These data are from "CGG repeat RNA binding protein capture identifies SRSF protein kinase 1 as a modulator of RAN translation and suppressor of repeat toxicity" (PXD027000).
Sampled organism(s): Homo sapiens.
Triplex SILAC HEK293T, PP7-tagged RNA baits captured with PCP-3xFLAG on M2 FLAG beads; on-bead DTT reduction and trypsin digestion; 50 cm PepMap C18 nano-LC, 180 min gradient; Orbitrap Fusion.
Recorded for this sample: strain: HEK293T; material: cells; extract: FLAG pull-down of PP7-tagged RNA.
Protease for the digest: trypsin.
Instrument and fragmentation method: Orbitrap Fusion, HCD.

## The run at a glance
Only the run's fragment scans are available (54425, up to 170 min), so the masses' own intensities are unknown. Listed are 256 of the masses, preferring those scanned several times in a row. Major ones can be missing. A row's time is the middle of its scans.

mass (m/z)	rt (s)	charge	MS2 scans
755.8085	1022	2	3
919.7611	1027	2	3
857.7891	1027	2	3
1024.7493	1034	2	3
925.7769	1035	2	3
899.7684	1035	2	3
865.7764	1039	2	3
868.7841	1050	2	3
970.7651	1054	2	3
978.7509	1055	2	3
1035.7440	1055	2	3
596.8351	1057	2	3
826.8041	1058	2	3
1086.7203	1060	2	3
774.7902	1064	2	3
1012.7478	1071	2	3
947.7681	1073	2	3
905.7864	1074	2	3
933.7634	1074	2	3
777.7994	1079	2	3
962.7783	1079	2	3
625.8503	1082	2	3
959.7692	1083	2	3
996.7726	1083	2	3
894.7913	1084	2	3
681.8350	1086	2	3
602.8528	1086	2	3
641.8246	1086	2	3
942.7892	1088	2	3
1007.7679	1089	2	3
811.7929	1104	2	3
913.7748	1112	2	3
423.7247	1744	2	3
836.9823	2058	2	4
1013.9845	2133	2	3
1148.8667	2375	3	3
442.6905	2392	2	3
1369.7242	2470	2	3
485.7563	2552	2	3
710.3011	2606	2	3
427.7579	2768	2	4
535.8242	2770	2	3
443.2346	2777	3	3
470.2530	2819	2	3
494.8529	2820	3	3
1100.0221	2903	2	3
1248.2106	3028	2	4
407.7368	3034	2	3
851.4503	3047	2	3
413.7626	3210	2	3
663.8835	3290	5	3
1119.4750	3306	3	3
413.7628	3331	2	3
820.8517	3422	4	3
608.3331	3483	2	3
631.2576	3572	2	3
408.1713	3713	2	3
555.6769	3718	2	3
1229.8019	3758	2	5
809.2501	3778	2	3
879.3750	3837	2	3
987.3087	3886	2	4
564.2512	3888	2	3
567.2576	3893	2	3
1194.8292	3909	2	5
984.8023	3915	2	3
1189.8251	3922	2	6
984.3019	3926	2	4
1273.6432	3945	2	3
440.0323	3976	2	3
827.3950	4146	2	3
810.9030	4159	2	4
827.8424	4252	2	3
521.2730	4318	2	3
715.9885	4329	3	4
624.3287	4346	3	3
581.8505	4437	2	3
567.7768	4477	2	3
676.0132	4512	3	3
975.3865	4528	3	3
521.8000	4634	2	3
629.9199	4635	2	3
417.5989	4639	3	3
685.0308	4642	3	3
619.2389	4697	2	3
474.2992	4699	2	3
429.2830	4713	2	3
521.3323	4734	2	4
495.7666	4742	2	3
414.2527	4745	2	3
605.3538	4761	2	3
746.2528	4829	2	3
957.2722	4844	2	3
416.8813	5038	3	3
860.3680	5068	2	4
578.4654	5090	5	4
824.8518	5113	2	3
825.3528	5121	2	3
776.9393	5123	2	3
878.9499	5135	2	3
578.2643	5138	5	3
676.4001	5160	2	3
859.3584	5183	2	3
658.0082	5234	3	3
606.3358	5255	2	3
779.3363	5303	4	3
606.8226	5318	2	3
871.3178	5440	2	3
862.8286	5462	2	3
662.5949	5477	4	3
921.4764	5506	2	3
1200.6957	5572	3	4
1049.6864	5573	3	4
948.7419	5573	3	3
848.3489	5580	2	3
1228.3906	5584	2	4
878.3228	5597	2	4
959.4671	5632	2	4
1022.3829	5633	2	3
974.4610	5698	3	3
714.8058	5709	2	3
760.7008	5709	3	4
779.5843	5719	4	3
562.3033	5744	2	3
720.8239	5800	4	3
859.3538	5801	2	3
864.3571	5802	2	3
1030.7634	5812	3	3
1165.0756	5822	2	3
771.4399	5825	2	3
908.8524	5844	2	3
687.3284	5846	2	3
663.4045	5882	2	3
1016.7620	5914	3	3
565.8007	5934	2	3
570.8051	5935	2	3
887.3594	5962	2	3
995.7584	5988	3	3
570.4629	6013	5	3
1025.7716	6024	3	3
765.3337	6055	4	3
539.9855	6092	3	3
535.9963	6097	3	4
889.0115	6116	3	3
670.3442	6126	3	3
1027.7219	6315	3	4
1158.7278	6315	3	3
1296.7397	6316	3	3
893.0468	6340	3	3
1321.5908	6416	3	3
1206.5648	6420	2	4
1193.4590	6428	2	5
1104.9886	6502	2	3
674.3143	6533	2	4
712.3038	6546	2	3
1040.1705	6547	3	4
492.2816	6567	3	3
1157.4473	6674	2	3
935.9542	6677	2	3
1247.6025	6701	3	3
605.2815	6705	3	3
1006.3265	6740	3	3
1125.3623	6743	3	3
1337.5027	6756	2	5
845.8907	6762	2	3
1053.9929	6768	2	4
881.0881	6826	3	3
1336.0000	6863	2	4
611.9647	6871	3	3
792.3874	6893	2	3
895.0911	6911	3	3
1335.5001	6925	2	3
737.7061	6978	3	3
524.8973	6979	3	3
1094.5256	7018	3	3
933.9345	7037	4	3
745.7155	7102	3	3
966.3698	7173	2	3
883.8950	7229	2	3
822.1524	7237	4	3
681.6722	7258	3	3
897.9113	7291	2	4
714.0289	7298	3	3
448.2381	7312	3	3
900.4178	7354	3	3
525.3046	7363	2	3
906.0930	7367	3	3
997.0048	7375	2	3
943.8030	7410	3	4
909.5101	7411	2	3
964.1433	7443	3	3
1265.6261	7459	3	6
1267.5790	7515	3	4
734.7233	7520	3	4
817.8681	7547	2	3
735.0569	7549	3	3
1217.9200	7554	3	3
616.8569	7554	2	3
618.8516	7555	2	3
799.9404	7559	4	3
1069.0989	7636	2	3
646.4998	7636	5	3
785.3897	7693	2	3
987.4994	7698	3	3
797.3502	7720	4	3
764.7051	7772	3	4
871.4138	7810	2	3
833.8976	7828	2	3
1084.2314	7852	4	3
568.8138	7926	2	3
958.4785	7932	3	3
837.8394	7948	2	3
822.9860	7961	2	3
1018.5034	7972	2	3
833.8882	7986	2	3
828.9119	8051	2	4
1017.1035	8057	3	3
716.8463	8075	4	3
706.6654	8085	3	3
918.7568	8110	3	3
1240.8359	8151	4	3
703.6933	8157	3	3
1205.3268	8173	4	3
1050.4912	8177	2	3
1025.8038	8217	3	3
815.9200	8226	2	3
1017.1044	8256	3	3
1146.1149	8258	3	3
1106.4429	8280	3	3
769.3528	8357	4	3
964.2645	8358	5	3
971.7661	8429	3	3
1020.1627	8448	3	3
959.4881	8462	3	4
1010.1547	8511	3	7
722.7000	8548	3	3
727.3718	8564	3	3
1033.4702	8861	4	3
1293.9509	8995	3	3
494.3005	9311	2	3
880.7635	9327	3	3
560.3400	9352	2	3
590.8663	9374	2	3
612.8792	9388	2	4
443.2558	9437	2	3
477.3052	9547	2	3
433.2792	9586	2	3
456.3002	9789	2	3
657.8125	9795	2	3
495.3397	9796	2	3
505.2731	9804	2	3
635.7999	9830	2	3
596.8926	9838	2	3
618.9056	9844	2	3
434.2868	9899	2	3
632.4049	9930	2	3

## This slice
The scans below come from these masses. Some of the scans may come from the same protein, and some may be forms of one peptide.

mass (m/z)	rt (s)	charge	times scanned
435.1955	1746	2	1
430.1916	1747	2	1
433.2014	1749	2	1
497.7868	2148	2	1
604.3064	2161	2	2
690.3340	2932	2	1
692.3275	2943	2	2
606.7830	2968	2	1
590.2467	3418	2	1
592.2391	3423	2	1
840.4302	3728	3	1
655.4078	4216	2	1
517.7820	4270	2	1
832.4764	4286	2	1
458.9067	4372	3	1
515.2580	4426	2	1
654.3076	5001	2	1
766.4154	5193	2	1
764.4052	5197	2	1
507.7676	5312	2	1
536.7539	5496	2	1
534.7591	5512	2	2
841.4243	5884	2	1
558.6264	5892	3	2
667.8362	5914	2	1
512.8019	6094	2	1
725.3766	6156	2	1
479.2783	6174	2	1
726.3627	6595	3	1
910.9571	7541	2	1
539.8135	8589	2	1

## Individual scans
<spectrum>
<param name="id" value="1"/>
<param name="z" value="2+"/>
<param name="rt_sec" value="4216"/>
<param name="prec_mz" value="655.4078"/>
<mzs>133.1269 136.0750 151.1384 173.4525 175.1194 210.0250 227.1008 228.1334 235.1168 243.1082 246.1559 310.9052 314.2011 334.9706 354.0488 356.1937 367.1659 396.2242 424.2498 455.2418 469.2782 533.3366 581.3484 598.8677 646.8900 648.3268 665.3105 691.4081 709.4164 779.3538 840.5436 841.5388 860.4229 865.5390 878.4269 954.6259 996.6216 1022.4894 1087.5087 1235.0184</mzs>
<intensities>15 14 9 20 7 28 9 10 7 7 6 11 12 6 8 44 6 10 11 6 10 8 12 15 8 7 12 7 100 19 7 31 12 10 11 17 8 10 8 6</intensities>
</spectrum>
Annotated peaks:
151.14 → y1
314.20 → y2
709.42 → y6
841.54 → y7
954.63 → y8
598.87 → y10^2
228.13 → b2
356.19 → b3
469.28 → b4
996.62 → b9
133.13 → y1-H2O
424.25 → y3-H2O
533.34 → y9-NH3^2
646.89 → prec-NH3^2
243.11 → internal-NQ
396.22 → internal-PGLQ
136.08 → immonium Y
Best candidate: LNQLK(+4)PGLQYK(+4)
Estimated probability: 0.99
Protein: Interleukin enhancer-binding factor 3 (ILF3, Q12906)

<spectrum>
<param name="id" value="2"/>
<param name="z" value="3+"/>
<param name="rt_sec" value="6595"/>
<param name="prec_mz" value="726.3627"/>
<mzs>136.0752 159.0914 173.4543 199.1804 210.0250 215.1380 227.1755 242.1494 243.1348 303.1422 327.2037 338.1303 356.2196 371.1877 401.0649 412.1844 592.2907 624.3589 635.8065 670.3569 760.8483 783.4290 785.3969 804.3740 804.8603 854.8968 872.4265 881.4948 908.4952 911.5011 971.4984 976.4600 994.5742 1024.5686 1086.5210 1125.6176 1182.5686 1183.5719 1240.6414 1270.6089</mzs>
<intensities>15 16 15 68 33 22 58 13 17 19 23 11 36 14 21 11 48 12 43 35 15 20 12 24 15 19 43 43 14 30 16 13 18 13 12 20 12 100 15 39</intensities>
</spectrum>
Annotated peaks:
242.15 → y2
371.19 → y3
670.36 → y5
785.40 → y6
872.43 → y7
971.50 → y8
1086.52 → y9
1183.57 → y10
592.29 → y10^2
1270.61 → y11
635.81 → y11^2
760.85 → y13^2
804.37 → y14^2
854.90 → y15^2
227.18 → b2
356.22 → b3
199.18 → a2
215.14 → internal-LT
243.13 → internal-LE
136.08 → immonium Y
Best candidate: LLELTSSYSPDVSDYK(+8)EGR(+10)
Estimated probability: 0.99
Protein: Coilin (COIL, P38432)

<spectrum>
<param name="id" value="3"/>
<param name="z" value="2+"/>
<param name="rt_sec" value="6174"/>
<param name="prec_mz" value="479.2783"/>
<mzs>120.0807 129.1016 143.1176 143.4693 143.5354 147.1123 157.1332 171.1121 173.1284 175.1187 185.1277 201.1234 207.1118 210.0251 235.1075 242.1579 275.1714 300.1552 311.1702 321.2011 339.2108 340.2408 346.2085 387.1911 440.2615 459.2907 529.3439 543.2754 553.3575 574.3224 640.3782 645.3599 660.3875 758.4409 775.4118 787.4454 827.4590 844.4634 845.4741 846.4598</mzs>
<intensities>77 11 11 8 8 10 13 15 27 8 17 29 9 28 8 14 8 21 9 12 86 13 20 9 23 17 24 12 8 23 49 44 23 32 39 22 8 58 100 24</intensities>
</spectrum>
Annotated peaks:
242.16 → y2
339.21 → y3
440.26 → y4
640.38 → y6
787.45 → y7
844.46 → y8
171.11 → b2
321.20 → y3-H2O
143.12 → a2
120.08 → immonium F
Best candidate: LGFSLTPSK(+8)
Estimated probability: 0.99
Protein: Coilin (COIL, P38432)

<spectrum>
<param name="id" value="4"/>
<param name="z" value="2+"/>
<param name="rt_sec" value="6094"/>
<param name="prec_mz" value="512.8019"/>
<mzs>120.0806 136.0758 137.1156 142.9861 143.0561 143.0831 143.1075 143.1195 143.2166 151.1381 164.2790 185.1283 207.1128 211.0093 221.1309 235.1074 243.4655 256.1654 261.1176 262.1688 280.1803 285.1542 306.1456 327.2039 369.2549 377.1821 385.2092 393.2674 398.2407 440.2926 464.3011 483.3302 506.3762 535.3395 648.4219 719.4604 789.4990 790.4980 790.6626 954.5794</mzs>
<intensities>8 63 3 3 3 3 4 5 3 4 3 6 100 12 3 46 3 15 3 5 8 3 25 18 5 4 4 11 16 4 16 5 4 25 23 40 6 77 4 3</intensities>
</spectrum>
Annotated peaks:
151.14 → y1
280.18 → y2
393.27 → y3
464.30 → y4
535.34 → y5
648.42 → y6
719.46 → y7
790.50 → y8
235.11 → b2
306.15 → b3
377.18 → b4
262.17 → y2-H2O
207.11 → a2
143.08 → internal-AA
185.13 → internal-AL
256.17 → internal-AAL
327.20 → internal-AALA
385.21 → internal-AALE
136.08 → immonium Y
Best candidate: AYAALAALEK(+4)
Estimated probability: 0.99
Protein: Interleukin enhancer-binding factor 3 (ILF3, Q12906)

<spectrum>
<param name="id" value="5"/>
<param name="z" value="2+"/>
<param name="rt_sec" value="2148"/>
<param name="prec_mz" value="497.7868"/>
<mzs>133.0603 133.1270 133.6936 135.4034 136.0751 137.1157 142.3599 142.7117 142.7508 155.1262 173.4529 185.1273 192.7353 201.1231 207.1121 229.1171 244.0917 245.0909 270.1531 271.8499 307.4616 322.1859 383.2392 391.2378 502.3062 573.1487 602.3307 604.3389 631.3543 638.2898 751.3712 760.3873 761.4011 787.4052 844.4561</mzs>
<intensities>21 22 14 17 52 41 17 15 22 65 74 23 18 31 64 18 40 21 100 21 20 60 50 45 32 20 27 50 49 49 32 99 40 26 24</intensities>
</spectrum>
Annotated peaks:
604.34 → y6
391.24 → b3
602.33 → b5
787.41 → b7
133.13 → y1-H2O
Best candidate: IR(+6)DPNQGGK(+4)
Estimated probability: 0.40
Protein: Eukaryotic translation initiation factor 4 gamma 1 (EIF4G1, Q04637) (or a close relative), if the peptide is right

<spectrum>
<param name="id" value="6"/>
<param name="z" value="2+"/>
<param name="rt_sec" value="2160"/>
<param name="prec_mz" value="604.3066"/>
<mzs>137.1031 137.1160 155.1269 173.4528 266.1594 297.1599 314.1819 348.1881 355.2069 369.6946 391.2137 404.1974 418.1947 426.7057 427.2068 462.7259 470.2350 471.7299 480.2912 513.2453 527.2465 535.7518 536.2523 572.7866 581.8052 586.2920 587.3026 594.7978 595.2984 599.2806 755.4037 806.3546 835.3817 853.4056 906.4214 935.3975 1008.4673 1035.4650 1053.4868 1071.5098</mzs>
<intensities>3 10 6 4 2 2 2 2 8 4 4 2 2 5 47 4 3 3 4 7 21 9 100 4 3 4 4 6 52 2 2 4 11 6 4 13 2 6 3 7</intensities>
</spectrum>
Annotated peaks:
155.13 → y1
355.21 → y3
470.24 → y4
599.28 → y5
314.18 → b2
480.29 → b3
369.69 → b5^2
853.41 → b6
427.21 → b6^2
462.73 → b7^2
1053.49 → b8
527.25 → b8^2
137.12 → y1-H2O
266.16 → y2-H2O
297.16 → b2-NH3
595.30 → prec-H2O^2
Best candidate: FR(+10)R(+10)EEDAEK(+8)
Estimated probability: 0.99
Protein: Splicing factor U2AF 35 kDa subunit (U2AF1, Q01081)

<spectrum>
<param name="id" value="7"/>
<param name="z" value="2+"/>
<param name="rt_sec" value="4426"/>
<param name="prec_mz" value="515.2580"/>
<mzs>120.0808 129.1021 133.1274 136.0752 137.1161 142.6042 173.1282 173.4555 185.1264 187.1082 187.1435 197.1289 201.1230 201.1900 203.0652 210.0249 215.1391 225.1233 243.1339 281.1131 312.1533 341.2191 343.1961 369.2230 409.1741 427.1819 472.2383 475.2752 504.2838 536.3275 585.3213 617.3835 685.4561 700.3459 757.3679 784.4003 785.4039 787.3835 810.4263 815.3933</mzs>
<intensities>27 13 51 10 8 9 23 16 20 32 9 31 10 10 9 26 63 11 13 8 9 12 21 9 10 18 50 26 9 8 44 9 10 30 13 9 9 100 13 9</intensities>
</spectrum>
Annotated peaks:
185.13 → y1
343.20 → y3
472.24 → y4
585.32 → y5
700.35 → y6
787.38 → y7
243.13 → b2
225.12 → b2-H2O
312.15 → b3-H2O
427.18 → b4-H2O
215.14 → a2
173.13 → internal-LS-CO
201.12 → internal-LS
203.07 → internal-SD
Best candidate: ELSDLESAR(+10)
Estimated probability: 0.99
Protein: Multifunctional protein CAD (CAD, P27708)

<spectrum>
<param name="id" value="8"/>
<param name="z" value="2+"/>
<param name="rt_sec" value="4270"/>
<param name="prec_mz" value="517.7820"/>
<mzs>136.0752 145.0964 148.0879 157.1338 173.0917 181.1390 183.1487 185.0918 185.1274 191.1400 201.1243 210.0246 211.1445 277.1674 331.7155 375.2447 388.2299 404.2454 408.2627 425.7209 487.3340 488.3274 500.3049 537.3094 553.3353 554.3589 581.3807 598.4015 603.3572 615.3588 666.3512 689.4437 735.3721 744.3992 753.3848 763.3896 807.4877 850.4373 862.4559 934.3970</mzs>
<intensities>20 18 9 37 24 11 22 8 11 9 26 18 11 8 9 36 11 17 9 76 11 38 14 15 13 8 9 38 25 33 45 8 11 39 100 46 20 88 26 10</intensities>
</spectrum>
Annotated peaks:
181.14 → y1
408.26 → y3
537.31 → y4
666.35 → y5
753.38 → y6
850.44 → y7
425.72 → y7^2
185.13 → b2
735.37 → y6-H2O
157.13 → a2
183.15 → internal-LP-CO
185.09 → internal-PS
211.14 → internal-LP
Best candidate: ALPSEELNR(+6)
Estimated probability: 0.99
Protein: Eukaryotic translation initiation factor 4 gamma 1 (EIF4G1, Q04637)

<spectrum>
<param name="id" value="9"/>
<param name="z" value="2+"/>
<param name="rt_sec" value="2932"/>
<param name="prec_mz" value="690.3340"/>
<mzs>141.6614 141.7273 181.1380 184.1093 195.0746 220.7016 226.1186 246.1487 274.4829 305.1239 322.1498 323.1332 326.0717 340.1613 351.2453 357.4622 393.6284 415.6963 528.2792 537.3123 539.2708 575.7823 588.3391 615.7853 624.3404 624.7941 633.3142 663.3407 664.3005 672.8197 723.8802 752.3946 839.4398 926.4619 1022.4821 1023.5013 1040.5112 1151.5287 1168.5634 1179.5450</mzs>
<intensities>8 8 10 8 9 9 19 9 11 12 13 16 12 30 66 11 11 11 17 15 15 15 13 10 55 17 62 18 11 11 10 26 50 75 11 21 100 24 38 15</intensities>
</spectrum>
Annotated peaks:
181.14 → y1
351.25 → y3
537.31 → y5
624.34 → y6
752.39 → y7
839.44 → y8
926.46 → y9
1040.51 → y10
1168.56 → y11
633.31 → y12^2
340.16 → b3
1022.48 → y10-H2O
1151.53 → y11-NH3
575.78 → y11-H2O^2
624.79 → y12-NH3^2
195.07 → b2-NH3
322.15 → b3-H2O
323.13 → b3-NH3
184.11 → a2
226.12 → internal-PQ
Best candidate: NPQNSSQSADGLR(+6)
Estimated probability: 0.99
Protein: Splicing factor U2AF 35 kDa subunit (U2AF1, Q01081)

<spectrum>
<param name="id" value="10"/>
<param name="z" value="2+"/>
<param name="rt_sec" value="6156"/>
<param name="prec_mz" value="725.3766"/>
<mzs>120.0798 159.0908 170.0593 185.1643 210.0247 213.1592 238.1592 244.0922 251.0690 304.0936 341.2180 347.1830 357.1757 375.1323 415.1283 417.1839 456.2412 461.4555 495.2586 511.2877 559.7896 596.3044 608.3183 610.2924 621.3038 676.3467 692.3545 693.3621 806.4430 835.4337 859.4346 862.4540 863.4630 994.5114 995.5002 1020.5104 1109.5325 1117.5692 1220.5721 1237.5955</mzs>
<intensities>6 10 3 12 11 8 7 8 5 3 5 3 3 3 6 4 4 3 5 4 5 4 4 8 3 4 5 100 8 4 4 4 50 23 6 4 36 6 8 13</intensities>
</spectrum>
Annotated peaks:
238.16 → y2
495.26 → y5
596.30 → y6
693.36 → y7
347.18 → y7^2
806.44 → y8
863.46 → y9
994.51 → y10
1109.53 → y11
1237.60 → y12
213.16 → b2
341.22 → b3
456.24 → b4
1220.57 → y12-NH3
610.29 → y12-H2O^2
185.16 → a2
244.09 → internal-QD
304.09 → internal-DMG
357.18 → internal-LQD
375.13 → internal-QDM
Best candidate: VLQDMGLPTGAEGR(+6)
Estimated probability: 0.99
Protein: Interleukin enhancer-binding factor 3 (ILF3, Q12906)

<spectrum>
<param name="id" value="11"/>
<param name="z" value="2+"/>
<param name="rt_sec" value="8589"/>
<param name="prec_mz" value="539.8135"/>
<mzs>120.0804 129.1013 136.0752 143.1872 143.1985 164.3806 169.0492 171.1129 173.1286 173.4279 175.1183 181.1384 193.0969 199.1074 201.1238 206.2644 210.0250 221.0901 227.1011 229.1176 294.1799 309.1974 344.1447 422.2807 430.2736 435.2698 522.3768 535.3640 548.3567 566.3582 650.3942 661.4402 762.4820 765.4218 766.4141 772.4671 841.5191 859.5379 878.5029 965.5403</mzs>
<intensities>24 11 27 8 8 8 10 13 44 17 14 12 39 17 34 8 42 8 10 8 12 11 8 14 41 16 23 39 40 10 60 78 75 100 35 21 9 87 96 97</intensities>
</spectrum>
Annotated peaks:
181.14 → y1
309.20 → y2
422.28 → y3
535.36 → y4
650.39 → y5
765.42 → y6
878.50 → y7
965.54 → y8
201.12 → b2
173.13 → a2
229.12 → internal-LD
344.14 → internal-LDD
Best candidate: LSLDDLLQR(+6)
Estimated probability: 0.99
Protein: Multifunctional protein CAD (CAD, P27708)

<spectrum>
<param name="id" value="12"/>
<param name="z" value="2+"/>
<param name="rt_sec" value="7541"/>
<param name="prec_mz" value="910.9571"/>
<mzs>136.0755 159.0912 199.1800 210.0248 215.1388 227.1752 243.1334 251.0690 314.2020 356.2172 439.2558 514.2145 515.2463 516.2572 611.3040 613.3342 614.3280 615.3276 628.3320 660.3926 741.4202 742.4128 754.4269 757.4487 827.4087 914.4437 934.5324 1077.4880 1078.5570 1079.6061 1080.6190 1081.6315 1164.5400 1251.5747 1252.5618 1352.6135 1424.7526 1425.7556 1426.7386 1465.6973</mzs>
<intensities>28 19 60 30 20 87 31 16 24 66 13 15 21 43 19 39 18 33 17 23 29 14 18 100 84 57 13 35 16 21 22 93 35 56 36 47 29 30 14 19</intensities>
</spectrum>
Relative to scan 2, this peptide measures about 356.17 Da lighter. The peaks in common include that scan's b2 and b3. Shifted by that mass: scan 2's y7 to 516.26 (y4 here), y8 to 615.33 (y5 here), y10 to 827.41 (y7 here), y11 to 914.44 (y8 here).
Annotated peaks:
314.20 → y2
516.26 → y4
615.33 → y5
827.41 → y7
914.44 → y8
1077.49 → y9
1164.54 → y10
1251.57 → y11
1352.61 → y12
1465.70 → y13
227.18 → b2
356.22 → b3
199.18 → a2
215.14 → internal-LT
243.13 → internal-LE
514.21 → internal-PDVSD
136.08 → immonium Y
Best candidate: LLELTSSYSPDVSDYK(+4)
Estimated probability: 0.99
Protein: Coilin (COIL, P38432)

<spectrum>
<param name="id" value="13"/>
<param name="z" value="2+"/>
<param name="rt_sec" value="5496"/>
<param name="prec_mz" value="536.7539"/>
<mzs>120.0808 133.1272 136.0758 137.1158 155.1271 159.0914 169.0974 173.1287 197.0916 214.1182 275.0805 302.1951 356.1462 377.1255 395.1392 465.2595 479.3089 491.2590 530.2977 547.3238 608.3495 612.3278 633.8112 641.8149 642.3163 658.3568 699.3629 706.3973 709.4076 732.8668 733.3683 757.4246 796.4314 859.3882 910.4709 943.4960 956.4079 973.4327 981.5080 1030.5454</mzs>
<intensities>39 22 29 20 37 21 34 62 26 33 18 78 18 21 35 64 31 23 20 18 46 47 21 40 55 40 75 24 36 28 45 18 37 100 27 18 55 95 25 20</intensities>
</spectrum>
Annotated peaks:
155.13 → y1
302.20 → y2
465.26 → y3
612.33 → y4
699.36 → y5
859.39 → y6
973.43 → y7
214.12 → b2
137.12 → y1-H2O
956.41 → y7-NH3
197.09 → b2-NH3
275.08 → internal-NC(cam)
377.13 → internal-C(cam)SF-H2O
395.14 → internal-C(cam)SF
120.08 → immonium F
136.08 → immonium Y
Best candidate: VNC(cam)SFYFK(+8)
Estimated probability: 0.99
Protein: Splicing factor U2AF 35 kDa subunit (U2AF1, Q01081) (or a close relative)

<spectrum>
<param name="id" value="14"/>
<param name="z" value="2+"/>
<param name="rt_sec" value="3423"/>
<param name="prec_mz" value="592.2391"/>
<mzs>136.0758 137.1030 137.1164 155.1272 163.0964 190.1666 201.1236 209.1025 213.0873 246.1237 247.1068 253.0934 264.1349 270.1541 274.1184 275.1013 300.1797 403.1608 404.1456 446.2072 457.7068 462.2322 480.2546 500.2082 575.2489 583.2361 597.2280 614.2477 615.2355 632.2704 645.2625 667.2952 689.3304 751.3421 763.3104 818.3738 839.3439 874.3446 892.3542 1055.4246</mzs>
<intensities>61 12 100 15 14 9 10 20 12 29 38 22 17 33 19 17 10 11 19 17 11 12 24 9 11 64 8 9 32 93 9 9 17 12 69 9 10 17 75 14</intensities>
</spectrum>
Annotated peaks:
446.21 → y3
575.25 → y4
632.27 → y5
763.31 → y6
892.35 → y7
1055.42 → y8
874.34 → y7-H2O
274.12 → b2-H2O
275.10 → b2-NH3
403.16 → b3-H2O
404.15 → b3-NH3
264.13 → a2
583.24 → prec-H2O^2
136.08 → immonium Y
Best candidate: QYEMGEC(cam)TR(+10)
Estimated probability: 0.99
Protein: Splicing factor U2AF 35 kDa subunit (U2AF1, Q01081) (or a close relative)

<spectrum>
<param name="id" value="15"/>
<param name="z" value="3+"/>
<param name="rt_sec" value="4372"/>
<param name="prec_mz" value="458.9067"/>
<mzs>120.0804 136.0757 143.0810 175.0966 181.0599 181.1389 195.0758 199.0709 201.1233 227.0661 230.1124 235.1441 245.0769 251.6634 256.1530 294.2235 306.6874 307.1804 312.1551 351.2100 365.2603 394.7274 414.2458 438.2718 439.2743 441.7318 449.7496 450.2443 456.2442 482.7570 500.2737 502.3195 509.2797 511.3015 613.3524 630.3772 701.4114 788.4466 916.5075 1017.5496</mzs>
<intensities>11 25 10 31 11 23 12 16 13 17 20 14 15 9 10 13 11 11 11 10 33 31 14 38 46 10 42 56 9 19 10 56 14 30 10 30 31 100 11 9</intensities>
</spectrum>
Annotated peaks:
181.14 → y1
294.22 → y2
365.26 → y3
502.32 → y4
251.66 → y4^2
630.38 → y5
701.41 → y6
351.21 → y6^2
788.45 → y7
394.73 → y7^2
916.51 → y8
1017.55 → y9
509.28 → y9^2
245.08 → b2
613.35 → y5-NH3
307.18 → y5-NH3^2
449.75 → y8-H2O^2
450.24 → y8-NH3^2
500.27 → y9-H2O^2
227.07 → b2-H2O
230.11 → internal-TQ
Best candidate: EDITQSAQHALR(+6)
Estimated probability: 0.99
Protein: Interleukin enhancer-binding factor 3 (ILF3, Q12906)

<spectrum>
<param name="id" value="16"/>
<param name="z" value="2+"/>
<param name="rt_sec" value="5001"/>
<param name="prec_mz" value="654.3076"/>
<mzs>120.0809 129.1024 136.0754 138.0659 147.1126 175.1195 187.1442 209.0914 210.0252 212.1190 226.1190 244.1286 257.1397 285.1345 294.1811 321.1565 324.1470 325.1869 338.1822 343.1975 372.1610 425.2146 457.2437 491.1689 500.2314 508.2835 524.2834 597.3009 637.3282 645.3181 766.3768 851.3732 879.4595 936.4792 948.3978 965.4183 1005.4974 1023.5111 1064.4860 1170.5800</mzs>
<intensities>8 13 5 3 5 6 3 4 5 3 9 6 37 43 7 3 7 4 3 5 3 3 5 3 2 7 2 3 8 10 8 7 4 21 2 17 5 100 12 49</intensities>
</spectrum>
Annotated peaks:
147.11 → y1
294.18 → y2
965.42 → y7
1064.49 → y8
244.13 → b2
343.20 → b3
457.24 → b4
851.37 → b7
129.10 → y1-H2O
948.40 → y7-NH3
226.12 → b2-H2O
325.19 → b3-H2O
120.08 → immonium F
136.08 → immonium Y
Best candidate: DKVNC(cam)SFYFK
Estimated probability: 0.99
Protein: Splicing factor U2AF 35 kDa subunit (U2AF1, Q01081) (or a close relative)

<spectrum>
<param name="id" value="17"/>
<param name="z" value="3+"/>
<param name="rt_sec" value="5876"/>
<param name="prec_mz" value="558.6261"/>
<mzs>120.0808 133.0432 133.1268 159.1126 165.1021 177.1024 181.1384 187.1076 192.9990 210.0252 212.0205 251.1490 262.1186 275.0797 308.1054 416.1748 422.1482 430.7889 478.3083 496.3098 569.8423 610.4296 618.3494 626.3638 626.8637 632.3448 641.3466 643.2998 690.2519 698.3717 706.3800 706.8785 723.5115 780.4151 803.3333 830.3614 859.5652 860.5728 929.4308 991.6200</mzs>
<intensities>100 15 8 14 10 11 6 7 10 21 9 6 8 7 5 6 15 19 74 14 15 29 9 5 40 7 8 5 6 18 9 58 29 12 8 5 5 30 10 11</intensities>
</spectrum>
Annotated peaks:
181.14 → y1
478.31 → y4
610.43 → y5
723.51 → y6
860.57 → y7
430.79 → y7^2
991.62 → y8
496.31 → y8^2
569.84 → y9^2
626.86 → y10^2
706.88 → y11^2
780.42 → y12^2
262.12 → b3
422.15 → b4
618.35 → y10-NH3^2
698.37 → y11-NH3^2
251.15 → internal-HL
275.08 → internal-C(cam)N
308.11 → internal-FC(cam)
416.17 → internal-FMH
120.08 → immonium F
133.04 → immonium C(cam)
Best candidate: GGFC(cam)NFMHLK(+4)PISR(+6)
Estimated probability: 0.99
Protein: Splicing factor U2AF 35 kDa subunit (U2AF1, Q01081)

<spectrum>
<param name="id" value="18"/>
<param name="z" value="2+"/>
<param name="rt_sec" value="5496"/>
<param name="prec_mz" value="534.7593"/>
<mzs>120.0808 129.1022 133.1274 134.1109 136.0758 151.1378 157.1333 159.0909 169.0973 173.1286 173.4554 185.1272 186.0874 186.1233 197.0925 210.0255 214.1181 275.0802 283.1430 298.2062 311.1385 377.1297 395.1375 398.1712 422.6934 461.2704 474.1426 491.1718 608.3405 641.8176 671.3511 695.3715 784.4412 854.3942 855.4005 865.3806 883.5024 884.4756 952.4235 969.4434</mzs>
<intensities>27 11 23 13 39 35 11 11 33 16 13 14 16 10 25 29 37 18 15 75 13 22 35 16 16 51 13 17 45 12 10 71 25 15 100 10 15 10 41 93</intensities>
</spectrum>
Compared with scan 13, this peptide measures about 3.99 Da lighter. The peaks in common include scan 13's b2. Moved by the same mass: scan 13's y1 to 151.14, y2 to 298.21, y3 to 461.27, y4 to 608.34, y5 to 695.37.
Annotated peaks:
151.14 → y1
298.21 → y2
461.27 → y3
608.34 → y4
695.37 → y5
855.40 → y6
969.44 → y7
214.12 → b2
133.13 → y1-H2O
134.11 → y1-NH3
952.42 → y7-NH3
197.09 → b2-NH3
186.12 → a2
275.08 → internal-NC(cam)
283.14 → internal-FY-CO
311.14 → internal-FY
377.13 → internal-C(cam)SF-H2O
395.14 → internal-C(cam)SF
398.17 → internal-SFY
120.08 → immonium F
136.08 → immonium Y
Best candidate: VNC(cam)SFYFK(+4)
Estimated probability: 0.99
Protein: Splicing factor U2AF 35 kDa subunit (U2AF1, Q01081) (or a close relative)

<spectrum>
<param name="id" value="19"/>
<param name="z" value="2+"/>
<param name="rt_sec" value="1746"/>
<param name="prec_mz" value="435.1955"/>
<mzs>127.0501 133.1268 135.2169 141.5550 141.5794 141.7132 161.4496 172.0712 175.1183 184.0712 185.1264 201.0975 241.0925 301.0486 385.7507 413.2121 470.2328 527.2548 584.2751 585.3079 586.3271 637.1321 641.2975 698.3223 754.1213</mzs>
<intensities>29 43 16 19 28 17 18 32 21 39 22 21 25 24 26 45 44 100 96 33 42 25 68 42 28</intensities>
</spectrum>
Annotated peaks:
185.13 → y1
413.21 → y5
470.23 → y6
527.25 → y7
584.28 → y8
641.30 → y9
698.32 → y10
172.07 → b3
Best candidate: GGGGGGGGGGGGR(+10)
Estimated probability: 0.99
Protein: Splicing factor U2AF 35 kDa subunit (U2AF1, Q01081) (or a close relative)

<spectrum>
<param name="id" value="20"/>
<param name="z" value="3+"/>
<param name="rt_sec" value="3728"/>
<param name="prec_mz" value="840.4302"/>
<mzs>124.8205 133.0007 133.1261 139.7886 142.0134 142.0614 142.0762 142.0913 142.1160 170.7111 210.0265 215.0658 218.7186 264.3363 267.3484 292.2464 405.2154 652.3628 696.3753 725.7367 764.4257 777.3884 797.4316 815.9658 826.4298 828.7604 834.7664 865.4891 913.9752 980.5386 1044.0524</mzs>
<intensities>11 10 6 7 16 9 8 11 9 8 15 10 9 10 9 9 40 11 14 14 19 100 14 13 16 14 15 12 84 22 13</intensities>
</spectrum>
Annotated peaks:
865.49 → y8
764.43 → y15^2
913.98 → y18^2
1044.05 → y21^2
834.77 → prec-NH3^3
Best candidate: GSSGGSGAK(+4)PSDAASEAAR(+6)PATSTLNR(+6)
Estimated probability: 0.60
Protein: Eukaryotic translation initiation factor 4 gamma 1 (EIF4G1, Q04637), if the peptide is right

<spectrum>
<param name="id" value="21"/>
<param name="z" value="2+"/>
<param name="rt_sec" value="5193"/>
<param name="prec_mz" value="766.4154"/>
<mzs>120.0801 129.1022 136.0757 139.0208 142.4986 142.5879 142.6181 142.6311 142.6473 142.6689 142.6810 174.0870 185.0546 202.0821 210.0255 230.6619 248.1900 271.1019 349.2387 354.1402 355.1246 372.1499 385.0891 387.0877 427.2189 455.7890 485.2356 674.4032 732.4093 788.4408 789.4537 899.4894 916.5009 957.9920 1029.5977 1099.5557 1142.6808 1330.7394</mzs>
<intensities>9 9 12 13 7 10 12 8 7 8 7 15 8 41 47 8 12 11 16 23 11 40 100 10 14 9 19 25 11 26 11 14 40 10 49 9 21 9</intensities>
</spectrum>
Annotated peaks:
248.19 → y2
349.24 → y3
674.40 → y6
788.44 → y7
916.50 → y8
1029.60 → y9
1142.68 → y10
1330.74 → y12
202.08 → b2
899.49 → y8-NH3
185.05 → b2-NH3
271.10 → b3-H2O
372.15 → b4-H2O
485.24 → b5-H2O
174.09 → a2
427.22 → internal-PVET
Best candidate: NSSTIIQNPVETPK(+4)
Estimated probability: 0.99
Protein: Coilin (COIL, P38432)

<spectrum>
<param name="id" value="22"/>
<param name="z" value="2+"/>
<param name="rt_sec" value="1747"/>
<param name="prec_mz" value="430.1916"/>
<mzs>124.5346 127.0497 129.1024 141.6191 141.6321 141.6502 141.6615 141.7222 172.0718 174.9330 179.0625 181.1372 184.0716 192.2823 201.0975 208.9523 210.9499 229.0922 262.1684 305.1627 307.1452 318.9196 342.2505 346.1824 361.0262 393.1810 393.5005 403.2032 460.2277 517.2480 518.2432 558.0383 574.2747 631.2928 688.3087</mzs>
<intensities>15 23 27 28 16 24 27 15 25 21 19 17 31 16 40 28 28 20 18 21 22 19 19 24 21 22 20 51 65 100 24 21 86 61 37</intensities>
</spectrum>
Against scan 19, this peptide measures about 10.01 Da lighter. Recurring here: scan 19's b3. Shifted by that mass: that scan's y5 to 403.20, y6 to 460.23, y7 to 517.25, y8 to 574.27, y9 to 631.29.
Annotated peaks:
346.18 → y4
403.20 → y5
460.23 → y6
517.25 → y7
574.27 → y8
631.29 → y9
688.31 → y10
172.07 → b3
229.09 → b4
201.10 → a4
Best candidate: GGGGGGGGGGGGR
Estimated probability: 0.99
Protein: Splicing factor U2AF 35 kDa subunit (U2AF1, Q01081) (or a close relative)

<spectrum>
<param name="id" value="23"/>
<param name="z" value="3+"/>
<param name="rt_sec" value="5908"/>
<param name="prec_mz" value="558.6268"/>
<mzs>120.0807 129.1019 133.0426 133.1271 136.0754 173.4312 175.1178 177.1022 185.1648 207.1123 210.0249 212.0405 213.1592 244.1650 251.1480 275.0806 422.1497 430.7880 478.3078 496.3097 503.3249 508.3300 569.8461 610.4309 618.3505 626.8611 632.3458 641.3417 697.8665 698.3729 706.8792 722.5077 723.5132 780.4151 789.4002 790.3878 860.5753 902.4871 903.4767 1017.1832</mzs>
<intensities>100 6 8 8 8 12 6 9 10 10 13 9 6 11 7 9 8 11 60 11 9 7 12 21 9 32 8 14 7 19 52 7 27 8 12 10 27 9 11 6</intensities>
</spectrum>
The same precursor as scan 17. The peaks in common include that scan's y6, y7, y7^2, y8^2, y9^2, y10^2, y11^2 and y12^2.
Annotated peaks:
478.31 → y4
610.43 → y5
723.51 → y6
860.58 → y7
430.79 → y7^2
496.31 → y8^2
569.85 → y9^2
626.86 → y10^2
706.88 → y11^2
780.42 → y12^2
422.15 → b4
251.15 → y2-NH3
618.35 → y10-NH3^2
697.87 → y11-H2O^2
698.37 → y11-NH3^2
275.08 → internal-C(cam)N
120.08 → immonium F
133.04 → immonium C(cam)
Best candidate: GGFC(cam)NFMHLK(+4)PISR(+6)
Estimated probability: 0.99
Protein: Splicing factor U2AF 35 kDa subunit (U2AF1, Q01081)

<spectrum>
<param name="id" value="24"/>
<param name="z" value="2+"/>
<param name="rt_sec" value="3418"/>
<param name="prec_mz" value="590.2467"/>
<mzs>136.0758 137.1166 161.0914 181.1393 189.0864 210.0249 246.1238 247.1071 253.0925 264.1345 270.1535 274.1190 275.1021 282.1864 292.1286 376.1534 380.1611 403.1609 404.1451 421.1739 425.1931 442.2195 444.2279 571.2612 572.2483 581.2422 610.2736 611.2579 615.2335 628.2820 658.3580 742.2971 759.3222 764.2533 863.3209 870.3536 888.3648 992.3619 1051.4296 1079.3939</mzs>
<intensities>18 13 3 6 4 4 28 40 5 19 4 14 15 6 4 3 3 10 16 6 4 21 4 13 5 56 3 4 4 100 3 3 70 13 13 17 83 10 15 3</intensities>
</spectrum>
Relative to scan 14, the neutral mass is about 3.98 Da lighter. Moved by the same mass: scan 14's y3 to 442.22, y4 to 571.26, y5 to 628.28, y6 to 759.32, y7 to 888.36.
Annotated peaks:
181.14 → y1
282.19 → y2
442.22 → y3
571.26 → y4
628.28 → y5
759.32 → y6
380.16 → y6^2
888.36 → y7
1051.43 → y8
292.13 → b2
421.17 → b3
425.19 → y3-NH3
610.27 → y5-H2O
611.26 → y5-NH3
742.30 → y6-NH3
870.35 → y7-H2O
274.12 → b2-H2O
275.10 → b2-NH3
403.16 → b3-H2O
404.15 → b3-NH3
264.13 → a2
581.24 → prec-H2O^2
136.08 → immonium Y
Best candidate: QYEMGEC(cam)TR(+6)
Estimated probability: 0.99
Protein: Splicing factor U2AF 35 kDa subunit (U2AF1, Q01081) (or a close relative)

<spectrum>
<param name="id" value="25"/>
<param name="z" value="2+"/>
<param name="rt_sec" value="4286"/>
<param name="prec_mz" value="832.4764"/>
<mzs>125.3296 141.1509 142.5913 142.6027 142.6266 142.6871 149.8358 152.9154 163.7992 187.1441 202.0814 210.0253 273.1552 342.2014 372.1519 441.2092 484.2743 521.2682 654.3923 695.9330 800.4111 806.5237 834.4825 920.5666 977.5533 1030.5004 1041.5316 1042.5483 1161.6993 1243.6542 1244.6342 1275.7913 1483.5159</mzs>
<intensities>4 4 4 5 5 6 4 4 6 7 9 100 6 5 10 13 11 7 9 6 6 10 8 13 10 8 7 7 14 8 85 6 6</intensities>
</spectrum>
Relative to scan 21, the neutral mass is about 132.12 Da heavier. Shared peaks include scan 21's b2. Moved by the same mass: that scan's y6 to 806.52 (y7 here), y7 to 920.57 (y8 here), y9 to 1161.70 (y10 here).
Annotated peaks:
806.52 → y7
920.57 → y8
1161.70 → y10
202.08 → b2
372.15 → b4-H2O
Best candidate: NSSTIIQNPVETPK(+4)K(+4)
Estimated probability: 0.90
Protein: Coilin (COIL, P38432)

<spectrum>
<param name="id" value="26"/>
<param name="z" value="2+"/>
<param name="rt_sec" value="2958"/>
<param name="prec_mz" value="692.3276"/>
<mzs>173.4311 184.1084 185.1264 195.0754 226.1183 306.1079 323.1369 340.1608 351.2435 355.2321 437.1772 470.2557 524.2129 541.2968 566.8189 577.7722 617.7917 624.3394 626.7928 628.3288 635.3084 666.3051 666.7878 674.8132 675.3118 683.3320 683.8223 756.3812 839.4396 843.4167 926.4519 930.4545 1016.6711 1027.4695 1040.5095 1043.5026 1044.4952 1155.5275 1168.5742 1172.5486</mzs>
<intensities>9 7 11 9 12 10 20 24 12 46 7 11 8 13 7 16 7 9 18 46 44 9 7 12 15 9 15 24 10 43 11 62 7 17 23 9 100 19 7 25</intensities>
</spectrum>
Compared with scan 9, the neutral mass is about 3.99 Da heavier. Shared peaks include that scan's b3. Shifted by that mass: scan 9's y1 to 185.13, y3 to 355.23, y5 to 541.30, y6 to 628.33, y7 to 756.38.
Annotated peaks:
185.13 → y1
355.23 → y3
470.26 → y4
541.30 → y5
628.33 → y6
756.38 → y7
843.42 → y8
930.45 → y9
1044.50 → y10
1172.55 → y11
635.31 → y12^2
340.16 → b3
1027.47 → y10-NH3
1155.53 → y11-NH3
577.77 → y11-H2O^2
626.79 → y12-NH3^2
195.08 → b2-NH3
323.14 → b3-NH3
437.18 → b4-NH3
524.21 → b5-NH3
184.11 → a2
683.33 → prec-H2O^2
683.82 → prec-NH3^2
226.12 → internal-PQ
Best candidate: NPQNSSQSADGLR(+10)
Estimated probability: 0.99
Protein: Splicing factor U2AF 35 kDa subunit (U2AF1, Q01081)

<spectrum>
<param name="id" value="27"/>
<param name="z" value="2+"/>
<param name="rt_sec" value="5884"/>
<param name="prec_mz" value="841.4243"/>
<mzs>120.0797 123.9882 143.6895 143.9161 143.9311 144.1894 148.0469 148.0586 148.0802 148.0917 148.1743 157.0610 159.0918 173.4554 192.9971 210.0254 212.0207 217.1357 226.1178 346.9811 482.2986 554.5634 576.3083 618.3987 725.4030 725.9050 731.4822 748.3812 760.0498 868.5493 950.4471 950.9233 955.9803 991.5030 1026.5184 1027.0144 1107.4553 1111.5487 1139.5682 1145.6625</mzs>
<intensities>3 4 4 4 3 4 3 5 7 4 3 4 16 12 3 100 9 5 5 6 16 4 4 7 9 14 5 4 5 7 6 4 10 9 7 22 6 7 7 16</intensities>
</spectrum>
Against scan 23, this peptide measures about 7.98 Da heavier. Moved by the same mass: that scan's y5 to 618.40, y6 to 731.48, y7 to 868.55.
Annotated peaks:
482.30 → y4
618.40 → y5
731.48 → y6
868.55 → y7
120.08 → immonium F
Best candidate: GGFC(cam)NFMHLK(+8)PISR(+10)
Estimated probability: 0.80
Protein: Splicing factor U2AF 35 kDa subunit (U2AF1, Q01081), if the peptide is right

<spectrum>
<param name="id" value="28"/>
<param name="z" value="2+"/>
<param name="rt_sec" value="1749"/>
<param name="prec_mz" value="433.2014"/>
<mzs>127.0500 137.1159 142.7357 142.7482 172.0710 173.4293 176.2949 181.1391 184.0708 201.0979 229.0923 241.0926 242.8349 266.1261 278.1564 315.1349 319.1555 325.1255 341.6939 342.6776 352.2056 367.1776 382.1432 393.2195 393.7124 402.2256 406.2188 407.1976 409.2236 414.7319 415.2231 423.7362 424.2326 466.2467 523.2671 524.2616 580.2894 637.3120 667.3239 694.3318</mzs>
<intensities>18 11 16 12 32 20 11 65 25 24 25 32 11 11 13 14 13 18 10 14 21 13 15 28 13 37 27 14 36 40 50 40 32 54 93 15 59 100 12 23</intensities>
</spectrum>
Relative to scan 22, this peptide measures about 6.02 Da heavier. The peaks in common include scan 22's b3 and b4. Shifted by that mass: that scan's y4 to 352.21, y5 to 409.22, y6 to 466.25, y7 to 523.27, y8 to 580.29.
Annotated peaks:
181.14 → y1
352.21 → y4
409.22 → y5
466.25 → y6
523.27 → y7
580.29 → y8
637.31 → y9
319.16 → y9^2
694.33 → y10
172.07 → b3
229.09 → b4
278.16 → y3-NH3
325.13 → b6-H2O
382.14 → b7-H2O
201.10 → a4
Best candidate: GGGGGGGGGGGGR(+6)
Estimated probability: 0.99
Protein: Splicing factor U2AF 35 kDa subunit (U2AF1, Q01081) (or a close relative)

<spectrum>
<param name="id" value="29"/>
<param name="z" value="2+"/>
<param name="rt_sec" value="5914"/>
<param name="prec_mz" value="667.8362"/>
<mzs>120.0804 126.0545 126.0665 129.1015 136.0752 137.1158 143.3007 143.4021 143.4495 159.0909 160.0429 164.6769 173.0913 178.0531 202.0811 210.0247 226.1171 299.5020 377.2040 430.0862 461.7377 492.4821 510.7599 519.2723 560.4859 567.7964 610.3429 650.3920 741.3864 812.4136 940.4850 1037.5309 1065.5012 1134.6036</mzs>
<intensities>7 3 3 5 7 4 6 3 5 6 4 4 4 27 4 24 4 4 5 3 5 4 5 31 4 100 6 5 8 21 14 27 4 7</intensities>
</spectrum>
Annotated peaks:
610.34 → y5
741.39 → y6
812.41 → y7
940.49 → y8
1037.53 → y9
519.27 → y9^2
1134.60 → y10
567.80 → y10^2
510.76 → y9-NH3^2
173.09 → a2
226.12 → internal-PQ
Best candidate: AEPPQAMNALMR(+6)
Estimated probability: 0.99
Protein: Interleukin enhancer-binding factor 3 (ILF3, Q12906)

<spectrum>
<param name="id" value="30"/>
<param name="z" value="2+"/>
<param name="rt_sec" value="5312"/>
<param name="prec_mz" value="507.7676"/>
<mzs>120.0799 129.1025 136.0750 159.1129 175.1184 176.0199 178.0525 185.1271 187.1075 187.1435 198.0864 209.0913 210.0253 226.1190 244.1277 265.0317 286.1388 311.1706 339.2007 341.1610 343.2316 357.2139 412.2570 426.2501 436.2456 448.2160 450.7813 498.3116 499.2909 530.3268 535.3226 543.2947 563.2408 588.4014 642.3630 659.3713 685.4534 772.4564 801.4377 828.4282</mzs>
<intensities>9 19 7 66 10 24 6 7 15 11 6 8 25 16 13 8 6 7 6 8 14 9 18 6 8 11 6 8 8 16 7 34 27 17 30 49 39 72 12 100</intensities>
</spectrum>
Annotated peaks:
185.13 → y1
412.26 → y4
543.29 → y5
642.36 → y6
828.43 → y8
187.11 → b2
244.13 → b3
226.12 → b3-H2O
159.11 → a2
286.14 → internal-VGE
Best candidate: SVGEVMGIGR(+10)
Estimated probability: 0.99
Protein: Multifunctional protein CAD (CAD, P27708)

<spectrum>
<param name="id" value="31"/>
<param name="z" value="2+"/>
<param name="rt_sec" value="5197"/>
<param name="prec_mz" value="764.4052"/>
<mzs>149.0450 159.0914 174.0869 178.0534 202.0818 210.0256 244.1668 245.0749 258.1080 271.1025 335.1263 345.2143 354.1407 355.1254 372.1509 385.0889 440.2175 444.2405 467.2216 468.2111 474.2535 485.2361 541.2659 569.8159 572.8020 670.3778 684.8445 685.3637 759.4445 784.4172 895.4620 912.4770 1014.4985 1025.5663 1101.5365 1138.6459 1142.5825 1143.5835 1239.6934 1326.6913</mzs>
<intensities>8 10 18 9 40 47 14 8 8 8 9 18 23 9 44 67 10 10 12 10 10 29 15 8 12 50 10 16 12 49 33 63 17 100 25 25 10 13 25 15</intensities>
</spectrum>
Compared with scan 21, the neutral mass is about 4.02 Da lighter. Shared peaks include that scan's b2. Shifted by that mass: scan 21's y2 to 244.17, y3 to 345.21, y6 to 670.38, y7 to 784.42, y8 to 912.48.
Annotated peaks:
244.17 → y2
345.21 → y3
474.25 → y4
670.38 → y6
784.42 → y7
912.48 → y8
1025.57 → y9
1138.65 → y10
569.82 → y10^2
1239.69 → y11
202.08 → b2
895.46 → y8-NH3
271.10 → b3-H2O
372.15 → b4-H2O
485.24 → b5-H2O
174.09 → a2
Best candidate: NSSTIIQNPVETPK
Estimated probability: 0.99
Protein: Coilin (COIL, P38432)

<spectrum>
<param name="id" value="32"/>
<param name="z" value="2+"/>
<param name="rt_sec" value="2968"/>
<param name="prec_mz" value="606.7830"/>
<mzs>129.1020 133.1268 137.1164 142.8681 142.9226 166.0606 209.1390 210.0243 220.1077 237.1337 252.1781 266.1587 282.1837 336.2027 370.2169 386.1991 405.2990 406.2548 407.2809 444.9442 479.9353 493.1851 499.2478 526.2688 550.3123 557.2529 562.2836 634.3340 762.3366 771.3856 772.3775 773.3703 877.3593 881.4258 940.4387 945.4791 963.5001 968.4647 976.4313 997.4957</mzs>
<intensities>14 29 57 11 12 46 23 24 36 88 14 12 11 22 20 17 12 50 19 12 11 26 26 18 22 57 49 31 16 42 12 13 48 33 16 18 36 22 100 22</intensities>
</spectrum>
Annotated peaks:
370.22 → y3
762.34 → y6
877.36 → y7
976.43 → y8
557.25 → y9^2
237.13 → b2
336.20 → b3
137.12 → y1-H2O
266.16 → y2-NH3
209.14 → a2
Best candidate: VHVDC(cam)MTSQK(+8)
Estimated probability: 0.99
Protein: Multifunctional protein CAD (CAD, P27708)

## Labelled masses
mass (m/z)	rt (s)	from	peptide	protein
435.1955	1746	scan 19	GGGGGGGGGGGGR(+10)	U2AF1 (or a close relative)
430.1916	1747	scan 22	GGGGGGGGGGGGR	U2AF1 (or a close relative)
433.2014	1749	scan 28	GGGGGGGGGGGGR(+6)	U2AF1 (or a close relative)
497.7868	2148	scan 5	IR(+6)DPNQGGK(+4) (only a guess)	EIF4G1 (or a close relative), if the peptide is right
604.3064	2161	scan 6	FR(+10)R(+10)EEDAEK(+8)	U2AF1
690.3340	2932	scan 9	NPQNSSQSADGLR(+6)	U2AF1
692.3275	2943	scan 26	NPQNSSQSADGLR(+10)	U2AF1
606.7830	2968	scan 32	VHVDC(cam)MTSQK(+8)	CAD
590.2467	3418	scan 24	QYEMGEC(cam)TR(+6)	U2AF1 (or a close relative)
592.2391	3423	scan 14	QYEMGEC(cam)TR(+10)	U2AF1 (or a close relative)
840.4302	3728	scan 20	GSSGGSGAK(+4)PSDAASEAAR(+6)PATSTLNR(+6) (uncertain)	EIF4G1, if the peptide is right
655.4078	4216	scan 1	LNQLK(+4)PGLQYK(+4)	ILF3
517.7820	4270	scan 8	ALPSEELNR(+6)	EIF4G1
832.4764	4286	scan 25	NSSTIIQNPVETPK(+4)K(+4)	COIL
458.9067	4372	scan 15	EDITQSAQHALR(+6)	ILF3
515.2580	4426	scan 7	ELSDLESAR(+10)	CAD
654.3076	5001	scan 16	DKVNC(cam)SFYFK	U2AF1 (or a close relative)
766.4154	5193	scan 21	NSSTIIQNPVETPK(+4)	COIL
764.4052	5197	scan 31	NSSTIIQNPVETPK	COIL
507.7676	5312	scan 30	SVGEVMGIGR(+10)	CAD
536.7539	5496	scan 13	VNC(cam)SFYFK(+8)	U2AF1 (or a close relative)
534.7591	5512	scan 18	VNC(cam)SFYFK(+4)	U2AF1 (or a close relative)
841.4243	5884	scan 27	GGFC(cam)NFMHLK(+8)PISR(+10) (uncertain)	U2AF1, if the peptide is right
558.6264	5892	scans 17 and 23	GGFC(cam)NFMHLK(+4)PISR(+6)	U2AF1
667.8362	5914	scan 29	AEPPQAMNALMR(+6)	ILF3
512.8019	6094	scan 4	AYAALAALEK(+4)	ILF3
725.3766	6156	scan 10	VLQDMGLPTGAEGR(+6)	ILF3
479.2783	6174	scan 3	LGFSLTPSK(+8)	COIL
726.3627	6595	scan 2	LLELTSSYSPDVSDYK(+8)EGR(+10)	COIL
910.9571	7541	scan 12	LLELTSSYSPDVSDYK(+4)	COIL
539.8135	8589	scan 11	LSLDDLLQR(+6)	CAD

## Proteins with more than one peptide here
- Scans 1, 4, 10, 15 and 29: 5 peptides of Interleukin enhancer-binding factor 3 (ILF3, Q12906). These scans cover residues 312-323, 397-419, 461-474 and 578-587 of its 894 residues.
- Scans 2, 3, 12, 21, 25 and 31: 5 peptides of Coilin (COIL, P38432). These scans cover residues 298-306, 445-459 and 481-499 of its 576 residues.
- Scans 6, 9, 13, 14, 16, 17, 18, 19, 22, 23, 24, 26 and 28: 7 peptides of Splicing factor U2AF 35 kDa subunit (U2AF1, Q01081). These scans cover residues 14-23, 54-66, 117-125, 157-179 and 212-224 of its 240 residues. 4 of the peptides could also come from a close relative. Scan 27 may belong here too.
- Scans 7, 11, 30 and 32: 4 peptides of Multifunctional protein CAD (CAD, P27708). These scans cover residues 761-770, 1067-1075, 1451-1460 and 1723-1731 of its 2225 residues.